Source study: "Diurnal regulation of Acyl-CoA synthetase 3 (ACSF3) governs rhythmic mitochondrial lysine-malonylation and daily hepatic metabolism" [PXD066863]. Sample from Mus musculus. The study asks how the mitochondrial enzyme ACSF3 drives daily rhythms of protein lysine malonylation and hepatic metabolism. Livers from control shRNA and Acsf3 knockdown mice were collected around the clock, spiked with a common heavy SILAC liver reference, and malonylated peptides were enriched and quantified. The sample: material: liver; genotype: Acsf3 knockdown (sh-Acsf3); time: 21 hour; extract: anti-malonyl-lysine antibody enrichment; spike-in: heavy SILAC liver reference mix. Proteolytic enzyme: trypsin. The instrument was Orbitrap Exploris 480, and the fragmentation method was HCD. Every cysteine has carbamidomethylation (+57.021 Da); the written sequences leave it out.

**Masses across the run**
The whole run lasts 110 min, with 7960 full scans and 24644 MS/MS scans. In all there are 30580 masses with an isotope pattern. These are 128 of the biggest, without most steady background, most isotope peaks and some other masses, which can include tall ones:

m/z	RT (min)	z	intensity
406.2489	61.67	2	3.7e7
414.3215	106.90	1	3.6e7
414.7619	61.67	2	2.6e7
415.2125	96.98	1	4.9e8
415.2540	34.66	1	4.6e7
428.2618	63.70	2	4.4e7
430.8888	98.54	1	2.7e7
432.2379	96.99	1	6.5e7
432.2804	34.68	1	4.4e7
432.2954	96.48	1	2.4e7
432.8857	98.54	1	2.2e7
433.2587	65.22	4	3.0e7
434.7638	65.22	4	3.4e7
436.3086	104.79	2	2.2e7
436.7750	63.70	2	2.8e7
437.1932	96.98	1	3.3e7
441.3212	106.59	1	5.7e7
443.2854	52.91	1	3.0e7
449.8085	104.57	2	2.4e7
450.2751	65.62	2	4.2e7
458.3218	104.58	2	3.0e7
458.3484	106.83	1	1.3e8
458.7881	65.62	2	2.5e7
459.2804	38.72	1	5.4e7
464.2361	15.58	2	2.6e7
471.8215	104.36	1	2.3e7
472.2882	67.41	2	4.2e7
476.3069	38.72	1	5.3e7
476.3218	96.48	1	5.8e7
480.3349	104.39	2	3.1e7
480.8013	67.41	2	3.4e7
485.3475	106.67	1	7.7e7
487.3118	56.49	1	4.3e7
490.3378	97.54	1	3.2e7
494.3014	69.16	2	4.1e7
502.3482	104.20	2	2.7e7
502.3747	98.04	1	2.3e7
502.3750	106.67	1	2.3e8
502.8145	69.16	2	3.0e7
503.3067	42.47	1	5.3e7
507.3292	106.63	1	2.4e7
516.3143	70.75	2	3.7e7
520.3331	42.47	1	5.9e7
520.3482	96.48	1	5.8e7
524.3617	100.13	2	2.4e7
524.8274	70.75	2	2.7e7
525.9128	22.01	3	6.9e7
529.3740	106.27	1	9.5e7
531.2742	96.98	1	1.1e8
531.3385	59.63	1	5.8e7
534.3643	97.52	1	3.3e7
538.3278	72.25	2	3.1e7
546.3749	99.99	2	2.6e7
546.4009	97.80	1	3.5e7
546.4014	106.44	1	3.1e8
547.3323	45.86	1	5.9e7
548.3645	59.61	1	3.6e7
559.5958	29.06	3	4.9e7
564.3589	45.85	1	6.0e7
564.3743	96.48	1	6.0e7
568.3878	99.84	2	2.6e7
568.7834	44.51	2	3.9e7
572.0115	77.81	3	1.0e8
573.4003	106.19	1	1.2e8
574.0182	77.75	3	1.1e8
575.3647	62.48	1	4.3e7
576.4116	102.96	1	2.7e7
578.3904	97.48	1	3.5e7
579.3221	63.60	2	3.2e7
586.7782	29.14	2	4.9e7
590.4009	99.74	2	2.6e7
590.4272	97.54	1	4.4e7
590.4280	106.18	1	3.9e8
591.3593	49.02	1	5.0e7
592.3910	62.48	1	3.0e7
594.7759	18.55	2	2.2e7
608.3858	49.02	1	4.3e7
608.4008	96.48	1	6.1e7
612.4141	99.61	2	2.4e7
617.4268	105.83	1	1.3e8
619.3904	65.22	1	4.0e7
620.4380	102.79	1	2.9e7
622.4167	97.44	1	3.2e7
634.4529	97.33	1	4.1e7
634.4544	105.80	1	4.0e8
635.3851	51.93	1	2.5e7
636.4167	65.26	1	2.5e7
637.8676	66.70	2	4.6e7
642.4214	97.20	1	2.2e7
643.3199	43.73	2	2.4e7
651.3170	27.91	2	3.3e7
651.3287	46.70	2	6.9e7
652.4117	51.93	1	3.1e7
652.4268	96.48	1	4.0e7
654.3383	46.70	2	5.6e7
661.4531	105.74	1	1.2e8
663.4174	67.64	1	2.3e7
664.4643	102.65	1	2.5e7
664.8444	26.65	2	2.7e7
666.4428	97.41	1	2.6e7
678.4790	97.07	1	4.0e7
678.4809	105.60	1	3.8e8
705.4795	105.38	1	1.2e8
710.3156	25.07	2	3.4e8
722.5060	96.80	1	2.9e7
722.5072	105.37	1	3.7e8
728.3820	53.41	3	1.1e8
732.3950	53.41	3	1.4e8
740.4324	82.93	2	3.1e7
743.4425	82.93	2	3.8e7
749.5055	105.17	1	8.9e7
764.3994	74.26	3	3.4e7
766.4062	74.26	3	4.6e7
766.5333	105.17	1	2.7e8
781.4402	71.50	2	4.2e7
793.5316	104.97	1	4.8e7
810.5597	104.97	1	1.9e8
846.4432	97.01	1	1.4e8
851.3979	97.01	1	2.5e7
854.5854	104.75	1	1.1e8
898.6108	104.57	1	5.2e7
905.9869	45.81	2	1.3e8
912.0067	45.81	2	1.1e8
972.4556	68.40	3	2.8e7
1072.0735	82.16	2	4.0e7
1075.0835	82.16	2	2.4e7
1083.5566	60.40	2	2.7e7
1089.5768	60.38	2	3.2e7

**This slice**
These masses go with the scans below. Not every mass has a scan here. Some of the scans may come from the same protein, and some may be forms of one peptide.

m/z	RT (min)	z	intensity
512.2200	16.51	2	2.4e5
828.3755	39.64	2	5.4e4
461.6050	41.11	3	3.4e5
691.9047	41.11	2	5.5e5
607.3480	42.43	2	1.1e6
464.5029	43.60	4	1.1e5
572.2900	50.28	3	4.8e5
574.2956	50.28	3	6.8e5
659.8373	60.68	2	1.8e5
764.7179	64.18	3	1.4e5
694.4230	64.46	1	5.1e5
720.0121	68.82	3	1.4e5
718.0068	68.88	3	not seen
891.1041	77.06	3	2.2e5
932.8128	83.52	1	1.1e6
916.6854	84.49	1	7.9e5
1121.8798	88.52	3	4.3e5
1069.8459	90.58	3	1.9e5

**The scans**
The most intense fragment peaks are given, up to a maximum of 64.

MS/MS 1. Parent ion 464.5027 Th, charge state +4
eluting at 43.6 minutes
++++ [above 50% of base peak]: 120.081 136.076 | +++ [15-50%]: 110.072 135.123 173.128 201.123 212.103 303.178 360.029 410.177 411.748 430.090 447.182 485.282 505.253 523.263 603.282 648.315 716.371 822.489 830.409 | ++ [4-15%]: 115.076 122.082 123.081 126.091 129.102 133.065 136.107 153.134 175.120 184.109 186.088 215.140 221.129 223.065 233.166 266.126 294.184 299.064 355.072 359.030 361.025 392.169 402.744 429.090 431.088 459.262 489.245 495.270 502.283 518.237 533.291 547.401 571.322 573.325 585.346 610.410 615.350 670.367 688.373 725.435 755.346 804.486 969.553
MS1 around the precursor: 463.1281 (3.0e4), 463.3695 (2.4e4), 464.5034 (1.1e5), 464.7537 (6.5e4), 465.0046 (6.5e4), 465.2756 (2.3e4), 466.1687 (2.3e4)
Peak assignments:
y1+ +K[+6.0201] 153.13
y5+ 610.41
y6+ +D 725.44
y7+ +P 822.49
y7++ 411.75
y8+ +F 969.55
y8++ 485.28
y10++ +SL 585.35
y15+++ 573.33
b2+ +HQ 266.13
b4+ +GS 410.18
b5+ +L 523.26
y1-H2O+ 135.12
y1-NH3+ 136.11
y7-H2O+ 804.49
y7-H2O++ 402.74
b4-H2O+ 392.17
b5-H2O+ 505.25
b7-H2O+ 755.35
a5+ 495.27
int(SL-CO) 173.13
int(QG) 186.09
int(SL) 201.12
int(PDHSVK[+6.0201]) 670.37
immonium H 110.07
immonium F 120.08
immonium Y 136.08
Best candidate: HQGSLYSLFPDHSVK[+6.0201]K[+6.0201] 0.99

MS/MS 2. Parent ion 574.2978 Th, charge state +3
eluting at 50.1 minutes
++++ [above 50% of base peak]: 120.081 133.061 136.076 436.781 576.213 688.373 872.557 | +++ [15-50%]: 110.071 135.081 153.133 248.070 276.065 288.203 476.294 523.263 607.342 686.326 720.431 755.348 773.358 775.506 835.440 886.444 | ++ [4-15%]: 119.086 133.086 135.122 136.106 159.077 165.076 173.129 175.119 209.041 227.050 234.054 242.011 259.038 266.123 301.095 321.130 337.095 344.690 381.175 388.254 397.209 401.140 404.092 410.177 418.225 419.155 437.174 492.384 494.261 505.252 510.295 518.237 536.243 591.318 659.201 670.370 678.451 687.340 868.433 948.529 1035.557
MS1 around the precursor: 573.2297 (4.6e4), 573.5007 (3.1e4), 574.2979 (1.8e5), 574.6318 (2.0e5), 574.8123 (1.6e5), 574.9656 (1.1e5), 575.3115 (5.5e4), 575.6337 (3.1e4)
Relative to scan 1, the neutral mass is about 134.11 Da lighter. The peaks in common include scan 1's b2+, b4+, b5+ and y1+. Shifted by that mass, divided by the ion's charge: that scan's y5+ to 476.29 (y4+ here), y6+ to 591.32 (y5+ here), y7+ to 688.37 (y6+ here), y7++ to 344.69 (y6++ here), y8+ to 835.44 (y7+ here).
Peak assignments:
y1+ +K[+6.0201] 153.13
y4+ +HSV 476.29
y5+ +D 591.32
y6+ +P 688.37
y6++ 344.69
y7+ +F 835.44
y7++ 418.23
y8+ +L 948.53
y9+ +S 1035.56
b2+ +HQ 266.12
b4+ +GS 410.18
b5+ +L 523.26
b6+ +Y 686.33
b7+ +S 773.36
b8+ +L 886.44
y1-H2O+ 135.12
y1-NH3+ 136.11
b5-H2O+ 505.25
b7-H2O+ 755.35
b8-H2O+ 868.43
int(PDHSV) 536.24
immonium H 110.07
immonium F 120.08
immonium Y 136.08
Best candidate: HQGSLYSLFPDHSVK[+6.0201] 0.99

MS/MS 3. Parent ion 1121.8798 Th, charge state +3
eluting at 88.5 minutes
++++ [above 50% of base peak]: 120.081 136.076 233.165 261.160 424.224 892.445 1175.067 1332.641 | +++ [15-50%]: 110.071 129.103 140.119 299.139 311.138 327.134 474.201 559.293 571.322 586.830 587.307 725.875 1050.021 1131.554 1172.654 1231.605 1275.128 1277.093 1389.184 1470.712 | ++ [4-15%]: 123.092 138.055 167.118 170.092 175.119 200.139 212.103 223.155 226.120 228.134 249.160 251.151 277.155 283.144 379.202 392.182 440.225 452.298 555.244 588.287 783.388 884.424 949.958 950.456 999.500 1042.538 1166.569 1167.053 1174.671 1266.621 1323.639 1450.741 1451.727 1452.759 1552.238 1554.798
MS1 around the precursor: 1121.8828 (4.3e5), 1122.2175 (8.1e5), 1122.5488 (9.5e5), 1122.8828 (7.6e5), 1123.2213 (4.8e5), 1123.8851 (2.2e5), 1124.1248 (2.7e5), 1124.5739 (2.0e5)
Peak assignments:
y1+ +R 175.12
y10+ 1172.65
y10++ 586.83
y12+ +YD 1450.74
y12++ 725.88
y13++ +D 783.39
y15++ +AF 892.45
y16++ +D 949.96
y17++ +V 999.50
y18++ +T 1050.02
y19++ +Y 1131.55
y20++ +S 1175.07
y21++ +L 1231.61
y22++ +S 1275.13
y23++ +D 1332.64
y24++ +I 1389.18
y25++ +Y 1470.71
y26++ +Y 1552.24
b2+ +IF 261.16
b3+ +Y 424.22
y9-NH3+ 1042.54
y20-NH3++ 1166.57
y22-NH3++ 1266.62
y23-H2O++ 1323.64
b7-H2O+ 884.42
a2+ 233.17
int(YI-CO) 249.16
int(YI) 277.16
int(FY-CO) 283.14
int(YY-CO) 299.14
int(FY) 311.14
int(YY) 327.13
int(YID) 392.18
int(FYY) 474.20
int(YYID) 555.24
immonium F 120.08
immonium Y 136.08
y16++ isotope 950.46
Best candidate: IFYYIDSLSYTVDAFDYDLQTGQISNRR 0.99

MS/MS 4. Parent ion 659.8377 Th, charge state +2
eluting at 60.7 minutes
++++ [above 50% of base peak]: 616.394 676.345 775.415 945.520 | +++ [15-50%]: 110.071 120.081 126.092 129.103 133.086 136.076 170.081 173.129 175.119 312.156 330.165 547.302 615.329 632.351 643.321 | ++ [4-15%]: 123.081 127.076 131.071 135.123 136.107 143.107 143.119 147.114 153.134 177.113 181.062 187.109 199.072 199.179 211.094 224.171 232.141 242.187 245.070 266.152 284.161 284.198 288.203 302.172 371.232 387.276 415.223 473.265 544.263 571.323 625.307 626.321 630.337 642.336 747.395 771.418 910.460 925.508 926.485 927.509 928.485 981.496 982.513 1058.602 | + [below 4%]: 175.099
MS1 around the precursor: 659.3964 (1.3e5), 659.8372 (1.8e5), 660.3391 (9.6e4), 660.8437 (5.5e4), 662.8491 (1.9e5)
Peak assignments:
y1+ +R 175.12
y2+ +L 288.20
y3+ +V 387.28
y4+ +C 547.30
y5+ +E 676.35
y6+ +V 775.42
b3+ +[+42.0106]-SSI 330.17
b4+ +K[+86.0004] 544.26
b2-H2O+ 199.07
b3-H2O+ 312.16
a3+ 302.17
int(SIK[+86.0004]) 415.22
Best candidate: [+42.0106]-SSIK[+86.0004]VECVLR 0.99

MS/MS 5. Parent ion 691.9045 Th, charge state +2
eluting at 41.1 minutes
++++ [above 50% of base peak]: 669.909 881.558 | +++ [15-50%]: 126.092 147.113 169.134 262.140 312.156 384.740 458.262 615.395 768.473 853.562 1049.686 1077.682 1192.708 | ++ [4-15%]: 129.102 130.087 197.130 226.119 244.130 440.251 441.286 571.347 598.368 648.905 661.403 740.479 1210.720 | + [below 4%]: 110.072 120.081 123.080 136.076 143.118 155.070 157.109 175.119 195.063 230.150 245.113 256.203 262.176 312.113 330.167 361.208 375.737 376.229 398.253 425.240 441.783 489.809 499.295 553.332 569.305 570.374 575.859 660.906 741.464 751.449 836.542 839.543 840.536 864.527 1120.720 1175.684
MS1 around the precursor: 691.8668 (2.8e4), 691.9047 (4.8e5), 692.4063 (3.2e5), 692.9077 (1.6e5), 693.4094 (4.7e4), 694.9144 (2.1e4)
Peak assignments:
y1+ +K 147.11
y2+ +D 262.14
y3+ +V 361.21
y4+ +P 458.26
y5+ +L 571.35
b3+ +RLQ 398.25
b4+ +T 499.30
b5+ +V 598.37
y1-H2O+ 129.10
y1-NH3+ 130.09
y2-H2O+ 244.13
y2-NH3+ 245.11
y4-H2O+ 440.25
y5-H2O+ 553.33
a5+ 570.37
int(PVD) 312.16
int(K[+86.0004]LP) 425.24
Best candidate: RLQTVK[+86.0004]LPVDK 0.99

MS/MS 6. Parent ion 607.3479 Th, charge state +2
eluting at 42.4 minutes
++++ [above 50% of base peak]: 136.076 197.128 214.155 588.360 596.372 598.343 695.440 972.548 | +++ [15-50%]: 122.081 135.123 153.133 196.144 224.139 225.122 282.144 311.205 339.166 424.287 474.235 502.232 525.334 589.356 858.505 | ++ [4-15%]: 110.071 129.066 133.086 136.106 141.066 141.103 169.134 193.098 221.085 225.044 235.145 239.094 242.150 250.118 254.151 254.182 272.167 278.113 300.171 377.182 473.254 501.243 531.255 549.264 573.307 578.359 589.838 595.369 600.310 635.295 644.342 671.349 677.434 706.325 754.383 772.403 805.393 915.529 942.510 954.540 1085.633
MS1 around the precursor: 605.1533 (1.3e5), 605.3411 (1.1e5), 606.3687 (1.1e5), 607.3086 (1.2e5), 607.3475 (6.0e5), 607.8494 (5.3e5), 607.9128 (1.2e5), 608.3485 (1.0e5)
Peak assignments:
y1+ +K[+6.0201] 153.13
y2+ +T 254.18
y3+ +G 311.21
y4+ +I 424.29
y5+ +T 525.33
y6+ +A 596.37
y7+ +V 695.44
y8+ +Y 858.51
y9+ +G 915.53
y10+ +G 972.55
y11+ +L 1085.63
b2+ +QL 242.15
y1-H2O+ 135.12
y1-NH3+ 136.11
y6-H2O+ 578.36
y7-H2O+ 677.43
y10-H2O+ 954.54
b2-H2O+ 224.14
b2-NH3+ 225.12
b3-NH3+ 282.14
b4-NH3+ 339.17
b5-H2O+ 501.24
b5-NH3+ 502.23
b6-H2O+ 600.31
b7-H2O+ 671.35
b8-H2O+ 772.40
b10-H2O+ 942.51
a2+ 214.16
parent-H2O++ 598.34
int(GGY) 278.11
int(GGYV) 377.18
immonium Y 136.08
Best candidate: QLGGYVATIGTK[+6.0201] 0.99

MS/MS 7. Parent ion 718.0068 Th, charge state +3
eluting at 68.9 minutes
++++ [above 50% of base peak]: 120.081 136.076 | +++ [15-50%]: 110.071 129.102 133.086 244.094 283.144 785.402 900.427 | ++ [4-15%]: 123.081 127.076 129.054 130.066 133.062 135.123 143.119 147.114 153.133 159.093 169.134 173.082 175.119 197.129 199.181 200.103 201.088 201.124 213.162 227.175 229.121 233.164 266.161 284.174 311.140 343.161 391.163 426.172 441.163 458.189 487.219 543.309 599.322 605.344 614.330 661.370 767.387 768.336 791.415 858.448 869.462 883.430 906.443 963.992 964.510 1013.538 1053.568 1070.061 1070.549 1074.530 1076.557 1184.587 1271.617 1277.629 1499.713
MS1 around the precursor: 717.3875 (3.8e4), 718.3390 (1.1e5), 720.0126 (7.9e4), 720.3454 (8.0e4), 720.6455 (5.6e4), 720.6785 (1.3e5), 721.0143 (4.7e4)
Peak assignments:
y1+ +K 147.11
y2+ +H 284.17
y3++ +D 200.10
y5+ +SL 599.32
y6+ +W 785.40
y7+ +D 900.43
y9+ +GL 1070.55
y10+ +N 1184.59
y11+ +S 1271.62
y13+ +DI 1499.71
b2+ +YF 311.14
b3+ +D 426.17
b6+ +QVD 768.34
y1-H2O+ 129.10
y6-H2O+ 767.39
a2+ 283.14
int(IS) 201.12
int(DI) 229.12
int(DQ) 244.09
int(FDQ) 391.16
int(DQVD) 458.19
immonium H 110.07
immonium F 120.08
immonium Y 136.08
immonium W 159.09
Best candidate: YFDQVDISNGLDWSLDHK 0.99

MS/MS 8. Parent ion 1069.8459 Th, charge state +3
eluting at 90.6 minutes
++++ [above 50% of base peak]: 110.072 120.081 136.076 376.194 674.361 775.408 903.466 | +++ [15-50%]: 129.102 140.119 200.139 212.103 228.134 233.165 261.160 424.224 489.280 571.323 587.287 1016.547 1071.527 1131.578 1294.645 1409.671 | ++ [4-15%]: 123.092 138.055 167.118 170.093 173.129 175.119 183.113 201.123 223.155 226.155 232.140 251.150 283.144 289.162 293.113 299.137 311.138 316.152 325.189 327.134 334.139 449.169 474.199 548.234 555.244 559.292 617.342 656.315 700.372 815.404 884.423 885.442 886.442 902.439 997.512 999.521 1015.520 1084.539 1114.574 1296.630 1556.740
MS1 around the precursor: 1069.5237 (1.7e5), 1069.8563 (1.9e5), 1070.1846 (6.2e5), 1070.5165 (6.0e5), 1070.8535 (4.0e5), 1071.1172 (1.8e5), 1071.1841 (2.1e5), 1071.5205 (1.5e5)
Relative to scan 3, the neutral mass is about 156.10 Da lighter. The peaks in common include scan 3's b2+, b3+ and y1+. Moved by the same mass: scan 3's y10+ to 1016.55 (y9+ here), y12+ to 1294.65 (y11+ here).
Peak assignments:
y1+ +R 175.12
y2+ +N 289.16
y3+ +S 376.19
y4+ +I 489.28
y5+ +Q 617.34
y6+ +G 674.36
y7+ +T 775.41
y8+ +Q 903.47
y9+ +L 1016.55
y10+ +D 1131.58
y11+ +Y 1294.65
y12+ +D 1409.67
y13+ +F 1556.74
b2+ +IF 261.16
b3+ +Y 424.22
b4+ +Y 587.29
b5+ +I 700.37
b6+ +D 815.40
b7+ +S 902.44
b8+ +L 1015.52
y8-NH3+ 886.44
y9-NH3+ 999.52
b7-H2O+ 884.42
b8-H2O+ 997.51
b9-H2O+ 1084.54
a2+ 233.17
a4+ 559.29
int(SL-CO) 173.13
int(SL-H2O) 183.11
int(SL) 201.12
int(FY-CO) 283.14
int(YY-CO) 299.14
int(FY) 311.14
int(IDS) 316.15
int(YY) 327.13
int(DAF) 334.14
int(DAFD) 449.17
int(YYID) 555.24
immonium F 120.08
immonium Y 136.08
Best candidate: IFYYIDSLSYTVDAFDYDLQTGQISNR 0.99

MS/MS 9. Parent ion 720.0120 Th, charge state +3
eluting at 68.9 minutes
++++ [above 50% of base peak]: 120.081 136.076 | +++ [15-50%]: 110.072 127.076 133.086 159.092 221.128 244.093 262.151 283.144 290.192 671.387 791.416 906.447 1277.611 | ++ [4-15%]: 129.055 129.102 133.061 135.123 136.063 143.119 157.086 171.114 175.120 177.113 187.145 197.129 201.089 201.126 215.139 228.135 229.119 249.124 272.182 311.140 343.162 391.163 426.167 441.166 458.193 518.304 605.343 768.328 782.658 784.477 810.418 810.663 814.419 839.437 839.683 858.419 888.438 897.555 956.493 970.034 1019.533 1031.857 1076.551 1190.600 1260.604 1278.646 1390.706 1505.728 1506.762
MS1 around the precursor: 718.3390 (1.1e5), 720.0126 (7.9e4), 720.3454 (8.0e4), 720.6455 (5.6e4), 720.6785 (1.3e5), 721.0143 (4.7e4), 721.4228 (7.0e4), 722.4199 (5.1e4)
Compared with scan 7, this peptide measures about 6.02 Da heavier. Recurring here: that scan's b2+, b3+ and b6+. Shifted by that mass: that scan's y2+ to 290.19, y5+ to 605.34, y6+ to 791.42, y7+ to 906.45, y9+ to 1076.55.
Peak assignments:
y2+ +HK[+6.0201] 290.19
y4+ +LD 518.30
y5+ +S 605.34
y6+ +W 791.42
y7+ +D 906.45
y8+ +L 1019.53
y9+ +G 1076.55
y10+ +N 1190.60
y11+ +S 1277.61
y12+ +I 1390.71
y13+ +D 1505.73
b2+ +YF 311.14
b3+ +D 426.17
b6+ +QVD 768.33
y1-H2O+ 135.12
y2-H2O+ 272.18
y7-H2O+ 888.44
y11-NH3+ 1260.60
y15-NH3++ 858.42
a2+ 283.14
int(GL-CO) 143.12
int(GL) 171.11
int(IS) 201.13
int(QV) 228.14
int(DI) 229.12
int(DQ) 244.09
int(DQV) 343.16
int(FDQ) 391.16
immonium H 110.07
immonium F 120.08
immonium Y 136.08
immonium W 159.09
Best candidate: YFDQVDISNGLDWSLDHK[+6.0201] 0.99

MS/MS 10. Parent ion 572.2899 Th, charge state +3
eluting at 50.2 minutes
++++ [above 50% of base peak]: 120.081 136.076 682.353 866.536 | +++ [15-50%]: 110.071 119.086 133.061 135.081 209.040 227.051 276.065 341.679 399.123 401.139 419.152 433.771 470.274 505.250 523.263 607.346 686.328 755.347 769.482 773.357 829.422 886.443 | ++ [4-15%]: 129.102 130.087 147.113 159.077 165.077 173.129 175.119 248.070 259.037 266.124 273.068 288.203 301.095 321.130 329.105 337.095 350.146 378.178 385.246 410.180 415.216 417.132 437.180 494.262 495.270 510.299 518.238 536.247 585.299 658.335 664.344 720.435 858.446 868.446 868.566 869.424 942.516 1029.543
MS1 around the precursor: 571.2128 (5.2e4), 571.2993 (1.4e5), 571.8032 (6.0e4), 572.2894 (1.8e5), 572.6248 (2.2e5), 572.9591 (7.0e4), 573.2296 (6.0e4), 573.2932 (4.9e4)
Compared with scan 2, the neutral mass is about 6.02 Da lighter. Recurring here: scan 2's b2+, b4+, b5+, b6+, b7+ and b8+. Moved by the same mass, divided by the ion's charge: scan 2's y1+ to 147.11, y4+ to 470.27, y5+ to 585.30, y6+ to 682.35, y6++ to 341.68.
Peak assignments:
y1+ +K 147.11
y4+ +HSV 470.27
y5+ +D 585.30
y6+ +P 682.35
y6++ 341.68
y7+ +F 829.42
y7++ 415.22
y8+ +L 942.52
y9+ +S 1029.54
b2+ +HQ 266.12
b4+ +GS 410.18
b5+ +L 523.26
b6+ +Y 686.33
b7+ +S 773.36
b8+ +L 886.44
y1-H2O+ 129.10
y1-NH3+ 130.09
y6-H2O+ 664.34
b5-H2O+ 505.25
b7-H2O+ 755.35
b7-H2O++ 378.18
b8-H2O+ 868.45
b8-NH3+ 869.42
a5+ 495.27
a6+ 658.34
a8+ 858.45
int(PDH) 350.15
int(PDHS) 437.18
int(PDHSV) 536.25
immonium H 110.07
immonium F 120.08
immonium Y 136.08
Best candidate: HQGSLYSLFPDHSVK 0.99

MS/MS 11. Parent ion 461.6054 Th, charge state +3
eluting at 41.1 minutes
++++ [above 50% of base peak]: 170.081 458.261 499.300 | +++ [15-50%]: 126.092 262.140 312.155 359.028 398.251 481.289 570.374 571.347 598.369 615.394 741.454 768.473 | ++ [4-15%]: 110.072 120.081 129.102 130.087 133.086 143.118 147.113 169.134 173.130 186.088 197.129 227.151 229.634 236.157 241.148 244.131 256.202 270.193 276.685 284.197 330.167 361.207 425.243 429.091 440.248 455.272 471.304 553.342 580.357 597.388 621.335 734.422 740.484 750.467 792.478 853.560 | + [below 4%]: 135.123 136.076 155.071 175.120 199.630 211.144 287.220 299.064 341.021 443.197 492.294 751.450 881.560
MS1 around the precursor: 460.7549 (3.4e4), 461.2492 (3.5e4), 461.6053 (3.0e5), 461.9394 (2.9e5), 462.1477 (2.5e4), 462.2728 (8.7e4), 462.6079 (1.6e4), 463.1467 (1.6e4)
Same neutral mass as scan 5, in a different charge state and at about the same time. Recurring here: that scan's b3+, b4+, b5+, y1+, y2+, y3+, y4+ and y5+.
Peak assignments:
y1+ +K 147.11
y2+ +D 262.14
y3+ +V 361.21
y4+ +P 458.26
y4++ 229.63
y5+ +L 571.35
b2+ +RL 270.19
b3+ +Q 398.25
b3++ 199.63
b4+ +T 499.30
b5+ +V 598.37
y1-H2O+ 129.10
y1-NH3+ 130.09
y2-H2O+ 244.13
y4-H2O+ 440.25
b4-H2O+ 481.29
b4-H2O++ 241.15
b5-H2O+ 580.36
a4+ 471.30
a5+ 570.37
int(PV-CO) 169.13
int(PV) 197.13
int(LP) 211.14
int(PVD) 312.16
int(K[+86.0004]LP) 425.24
Best candidate: RLQTVK[+86.0004]LPVDK 0.99

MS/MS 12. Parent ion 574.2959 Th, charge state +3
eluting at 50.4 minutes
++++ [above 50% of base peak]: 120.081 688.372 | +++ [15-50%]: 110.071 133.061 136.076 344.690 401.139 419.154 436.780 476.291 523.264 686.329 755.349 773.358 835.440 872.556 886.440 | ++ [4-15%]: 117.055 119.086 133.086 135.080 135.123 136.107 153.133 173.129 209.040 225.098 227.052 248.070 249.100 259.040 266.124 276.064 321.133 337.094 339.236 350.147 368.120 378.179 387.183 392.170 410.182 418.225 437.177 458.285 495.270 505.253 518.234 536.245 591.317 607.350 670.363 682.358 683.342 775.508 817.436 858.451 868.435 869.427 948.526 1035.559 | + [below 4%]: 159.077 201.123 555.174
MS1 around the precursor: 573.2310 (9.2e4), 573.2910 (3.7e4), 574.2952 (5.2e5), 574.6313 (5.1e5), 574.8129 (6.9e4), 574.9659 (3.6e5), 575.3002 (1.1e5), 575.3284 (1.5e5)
The same precursor as scan 2 and at about the same time. The peaks in common include scan 2's y4+, y5+, y6+, y6++, y7+, y7++, y8+ and y9+.
Peak assignments:
y1+ +K[+6.0201] 153.13
y3+ +SV 339.24
y4+ +H 476.29
y5+ +D 591.32
y6+ +P 688.37
y6++ 344.69
y7+ +F 835.44
y7++ 418.23
y8+ +L 948.53
y9+ +S 1035.56
b2+ +HQ 266.12
b4+ +GS 410.18
b5+ +L 523.26
b6+ +Y 686.33
b7+ +S 773.36
b7++ 387.18
b8+ +L 886.44
y1-H2O+ 135.12
y1-NH3+ 136.11
y4-H2O+ 458.29
y6-H2O+ 670.36
y7-H2O+ 817.44
b2-NH3+ 249.10
b4-H2O+ 392.17
b5-H2O+ 505.25
b7-H2O+ 755.35
b7-H2O++ 378.18
b8-H2O+ 868.44
a5+ 495.27
a8+ 858.45
int(SL-CO) 173.13
int(SL) 201.12
int(HS) 225.10
int(PDH) 350.15
int(PDHS) 437.18
int(PDHSV) 536.25
immonium H 110.07
immonium F 120.08
immonium Y 136.08
Best candidate: HQGSLYSLFPDHSVK[+6.0201] 0.99

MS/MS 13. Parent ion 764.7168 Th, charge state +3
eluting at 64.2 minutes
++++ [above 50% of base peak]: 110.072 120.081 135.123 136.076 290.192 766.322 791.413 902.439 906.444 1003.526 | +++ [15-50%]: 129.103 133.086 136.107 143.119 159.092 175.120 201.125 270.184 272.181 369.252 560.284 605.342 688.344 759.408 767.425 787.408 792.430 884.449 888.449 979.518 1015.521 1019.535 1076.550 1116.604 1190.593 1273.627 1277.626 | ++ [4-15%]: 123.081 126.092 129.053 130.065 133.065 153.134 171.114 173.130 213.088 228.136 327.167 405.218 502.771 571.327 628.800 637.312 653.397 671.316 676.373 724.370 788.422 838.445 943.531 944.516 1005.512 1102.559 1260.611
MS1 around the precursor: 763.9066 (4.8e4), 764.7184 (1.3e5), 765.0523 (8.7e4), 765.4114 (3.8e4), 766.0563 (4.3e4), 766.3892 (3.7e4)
Relative to scan 9, the neutral mass is about 134.11 Da heavier. Shared peaks include scan 9's y2+, y5+, y6+, y7+, y8+, y9+, y10+ and y11+. Shifted by that mass: that scan's b3+ to 560.28 (b4+ here), b6+ to 902.44 (b7+ here).
Peak assignments:
y1+ +K[+6.0201] 153.13
y2+ +H 290.19
y3+ +D 405.22
y5+ +SL 605.34
y6+ +W 791.41
y7+ +D 906.44
y8+ +L 1019.54
y9+ +G 1076.55
y10+ +N 1190.59
y11+ +S 1277.63
b4+ 560.28
b5+ +Q 688.34
b6+ +V 787.41
b7+ +D 902.44
b8+ +I 1015.52
b9+ +S 1102.56
b11+ +NG 1273.63
b11++ 637.31
y1-H2O+ 135.12
y1-NH3+ 136.11
y2-H2O+ 272.18
y11-NH3+ 1260.61
b5-NH3+ 671.32
b11-NH3++ 628.80
int(GL-CO) 143.12
int(GL) 171.11
int(IS-CO) 173.13
int(IS) 201.13
int(QV) 228.14
immonium H 110.07
immonium F 120.08
immonium Y 136.08
immonium W 159.09
Best candidate: K[+6.0201]YFDQVDISNGLDWSLDHK[+6.0201] 0.99

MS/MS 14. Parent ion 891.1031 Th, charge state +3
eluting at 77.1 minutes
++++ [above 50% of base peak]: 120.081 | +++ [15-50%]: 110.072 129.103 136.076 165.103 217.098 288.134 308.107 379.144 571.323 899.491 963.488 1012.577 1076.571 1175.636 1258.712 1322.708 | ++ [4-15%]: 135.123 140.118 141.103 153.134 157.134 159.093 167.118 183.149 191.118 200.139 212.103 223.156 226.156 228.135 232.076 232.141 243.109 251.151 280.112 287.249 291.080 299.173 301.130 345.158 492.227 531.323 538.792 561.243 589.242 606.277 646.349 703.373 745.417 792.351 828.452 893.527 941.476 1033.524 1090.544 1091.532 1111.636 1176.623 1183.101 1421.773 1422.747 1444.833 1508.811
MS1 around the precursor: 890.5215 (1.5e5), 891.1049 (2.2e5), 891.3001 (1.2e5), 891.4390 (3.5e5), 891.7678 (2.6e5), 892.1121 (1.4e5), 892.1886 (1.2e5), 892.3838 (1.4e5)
Peak assignments:
y1+ +K[+6.0201] 153.13
y2+ +K[+6.0201] 287.25
y4+ +ED 531.32
y5+ +D 646.35
y6+ +V 745.42
y8+ +AM[+15.9949] 963.49
y9+ +L 1076.57
y9++ 538.79
y10+ +V 1175.64
y11+ +F 1322.71
y12+ +V 1421.77
y13+ +S 1508.81
y17++ 1033.52
y18++ +N 1090.54
b2+ +FC 308.11
b3+ +A 379.14
b4+ +L 492.23
b5+ +N 606.28
b6+ +W 792.35
y1-H2O+ 135.12
y7-CH4SO+ 828.45
y8-CH4SO+ 899.49
y9-CH4SO+ 1012.58
y10-CH4SO+ 1111.64
y11-CH4SO+ 1258.71
b5-NH3+ 589.24
a2+ 280.11
int(LN-CO) 200.14
int(LN) 228.14
int(CA) 232.08
int(NQ) 243.11
int(ALN) 299.17
int(NW) 301.13
int(CAL) 345.16
immonium F 120.08
immonium W 159.09
Best candidate: FCALNWENQSVFVLAM[+15.9949]VDEDK[+6.0201]K[+6.0201] 0.99

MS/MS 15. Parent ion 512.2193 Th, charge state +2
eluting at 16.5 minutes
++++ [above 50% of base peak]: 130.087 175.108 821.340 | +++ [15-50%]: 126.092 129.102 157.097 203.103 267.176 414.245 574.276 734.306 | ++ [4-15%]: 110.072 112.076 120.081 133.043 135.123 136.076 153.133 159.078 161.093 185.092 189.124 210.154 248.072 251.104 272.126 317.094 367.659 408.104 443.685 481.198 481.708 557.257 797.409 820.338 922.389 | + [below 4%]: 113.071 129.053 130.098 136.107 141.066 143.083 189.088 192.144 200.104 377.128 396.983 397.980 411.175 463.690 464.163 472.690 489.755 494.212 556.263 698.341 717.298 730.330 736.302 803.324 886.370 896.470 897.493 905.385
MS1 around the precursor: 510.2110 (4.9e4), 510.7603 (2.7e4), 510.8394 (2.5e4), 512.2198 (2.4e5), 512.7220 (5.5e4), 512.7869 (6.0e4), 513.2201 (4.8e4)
Peak assignments:
y1+ +K[+6.0201] 153.13
y2+ +G 210.15
y3+ +G 267.18
y4+ +F 414.25
y5+ +C 574.28
y6+ +C 734.31
y6++ 367.66
y7+ +S 821.34
y7++ 411.18
y8+ +T 922.39
b2+ +TT 203.10
y1-H2O+ 135.12
y1-NH3+ 136.11
y2-H2O+ 192.14
y5-NH3+ 557.26
y7-H2O+ 803.32
b2-H2O+ 185.09
b3-H2O+ 272.13
a2+ 175.11
int(TS-CO) 161.09
int(TS) 189.09
int(SC) 248.07
int(SCC) 408.10
immonium F 120.08
immonium C(cam) 133.04
Best candidate: TTSCCFGGK[+6.0201] 0.99

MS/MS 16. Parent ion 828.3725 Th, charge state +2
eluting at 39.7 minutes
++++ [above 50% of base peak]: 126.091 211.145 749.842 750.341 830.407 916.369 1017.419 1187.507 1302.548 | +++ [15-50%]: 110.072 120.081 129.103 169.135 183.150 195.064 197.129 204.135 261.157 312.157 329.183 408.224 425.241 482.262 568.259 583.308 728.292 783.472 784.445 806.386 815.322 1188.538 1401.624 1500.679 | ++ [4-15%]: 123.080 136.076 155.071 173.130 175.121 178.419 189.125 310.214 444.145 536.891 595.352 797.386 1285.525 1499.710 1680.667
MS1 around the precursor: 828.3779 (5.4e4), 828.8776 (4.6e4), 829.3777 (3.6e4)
Peak assignments:
y2+ +GK 204.14
y3+ +G 261.16
y4+ +F 408.22
y5+ +C 568.26
y6+ +C 728.29
y7+ +S 815.32
y8+ +T 916.37
y9+ +T 1017.42
b2+ +LP 211.15
b3+ +V 310.21
b4+ +D 425.24
y1-H2O+ 129.10
a2+ 183.15
int(PVD) 312.16
immonium F 120.08
Best candidate: LPVDK[+86.0004]TTSCCFGGK 0.99

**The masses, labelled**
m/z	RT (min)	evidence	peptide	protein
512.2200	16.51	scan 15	TTSCCFGGK[+6.0201]	Rgn
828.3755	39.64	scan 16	LPVDK[+86.0004]TTSCCFGGK	Rgn
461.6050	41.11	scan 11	RLQTVK[+86.0004]LPVDK	Rgn
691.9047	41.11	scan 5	RLQTVK[+86.0004]LPVDK	Rgn
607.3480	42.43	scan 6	QLGGYVATIGTK[+6.0201]	Rgn
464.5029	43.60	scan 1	HQGSLYSLFPDHSVK[+6.0201]K[+6.0201]	Rgn
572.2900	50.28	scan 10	HQGSLYSLFPDHSVK	Rgn
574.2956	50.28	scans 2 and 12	HQGSLYSLFPDHSVK[+6.0201]	Rgn
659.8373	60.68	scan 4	[+42.0106]-SSIK[+86.0004]VECVLR	Rgn
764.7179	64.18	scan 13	K[+6.0201]YFDQVDISNGLDWSLDHK[+6.0201]	Rgn
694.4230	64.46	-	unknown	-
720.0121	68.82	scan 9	YFDQVDISNGLDWSLDHK[+6.0201]	Rgn
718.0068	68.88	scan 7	YFDQVDISNGLDWSLDHK	Rgn
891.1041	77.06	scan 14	FCALNWENQSVFVLAM[+15.9949]VDEDK[+6.0201]K[+6.0201]	Rgn
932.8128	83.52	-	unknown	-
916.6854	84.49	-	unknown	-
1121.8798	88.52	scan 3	IFYYIDSLSYTVDAFDYDLQTGQISNRR	Rgn
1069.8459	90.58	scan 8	IFYYIDSLSYTVDAFDYDLQTGQISNR	Rgn

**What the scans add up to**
- Scans 1, 2, 3, 4, 5, 6, 7, 8, 9, 10, 11, 12, 13, 14, 15 and 16: 12 peptides of Regucalcin (Rgn, Q64374). These scans cover residues 2-11, 65-98, 130-191 and 234-253 of its 299 residues.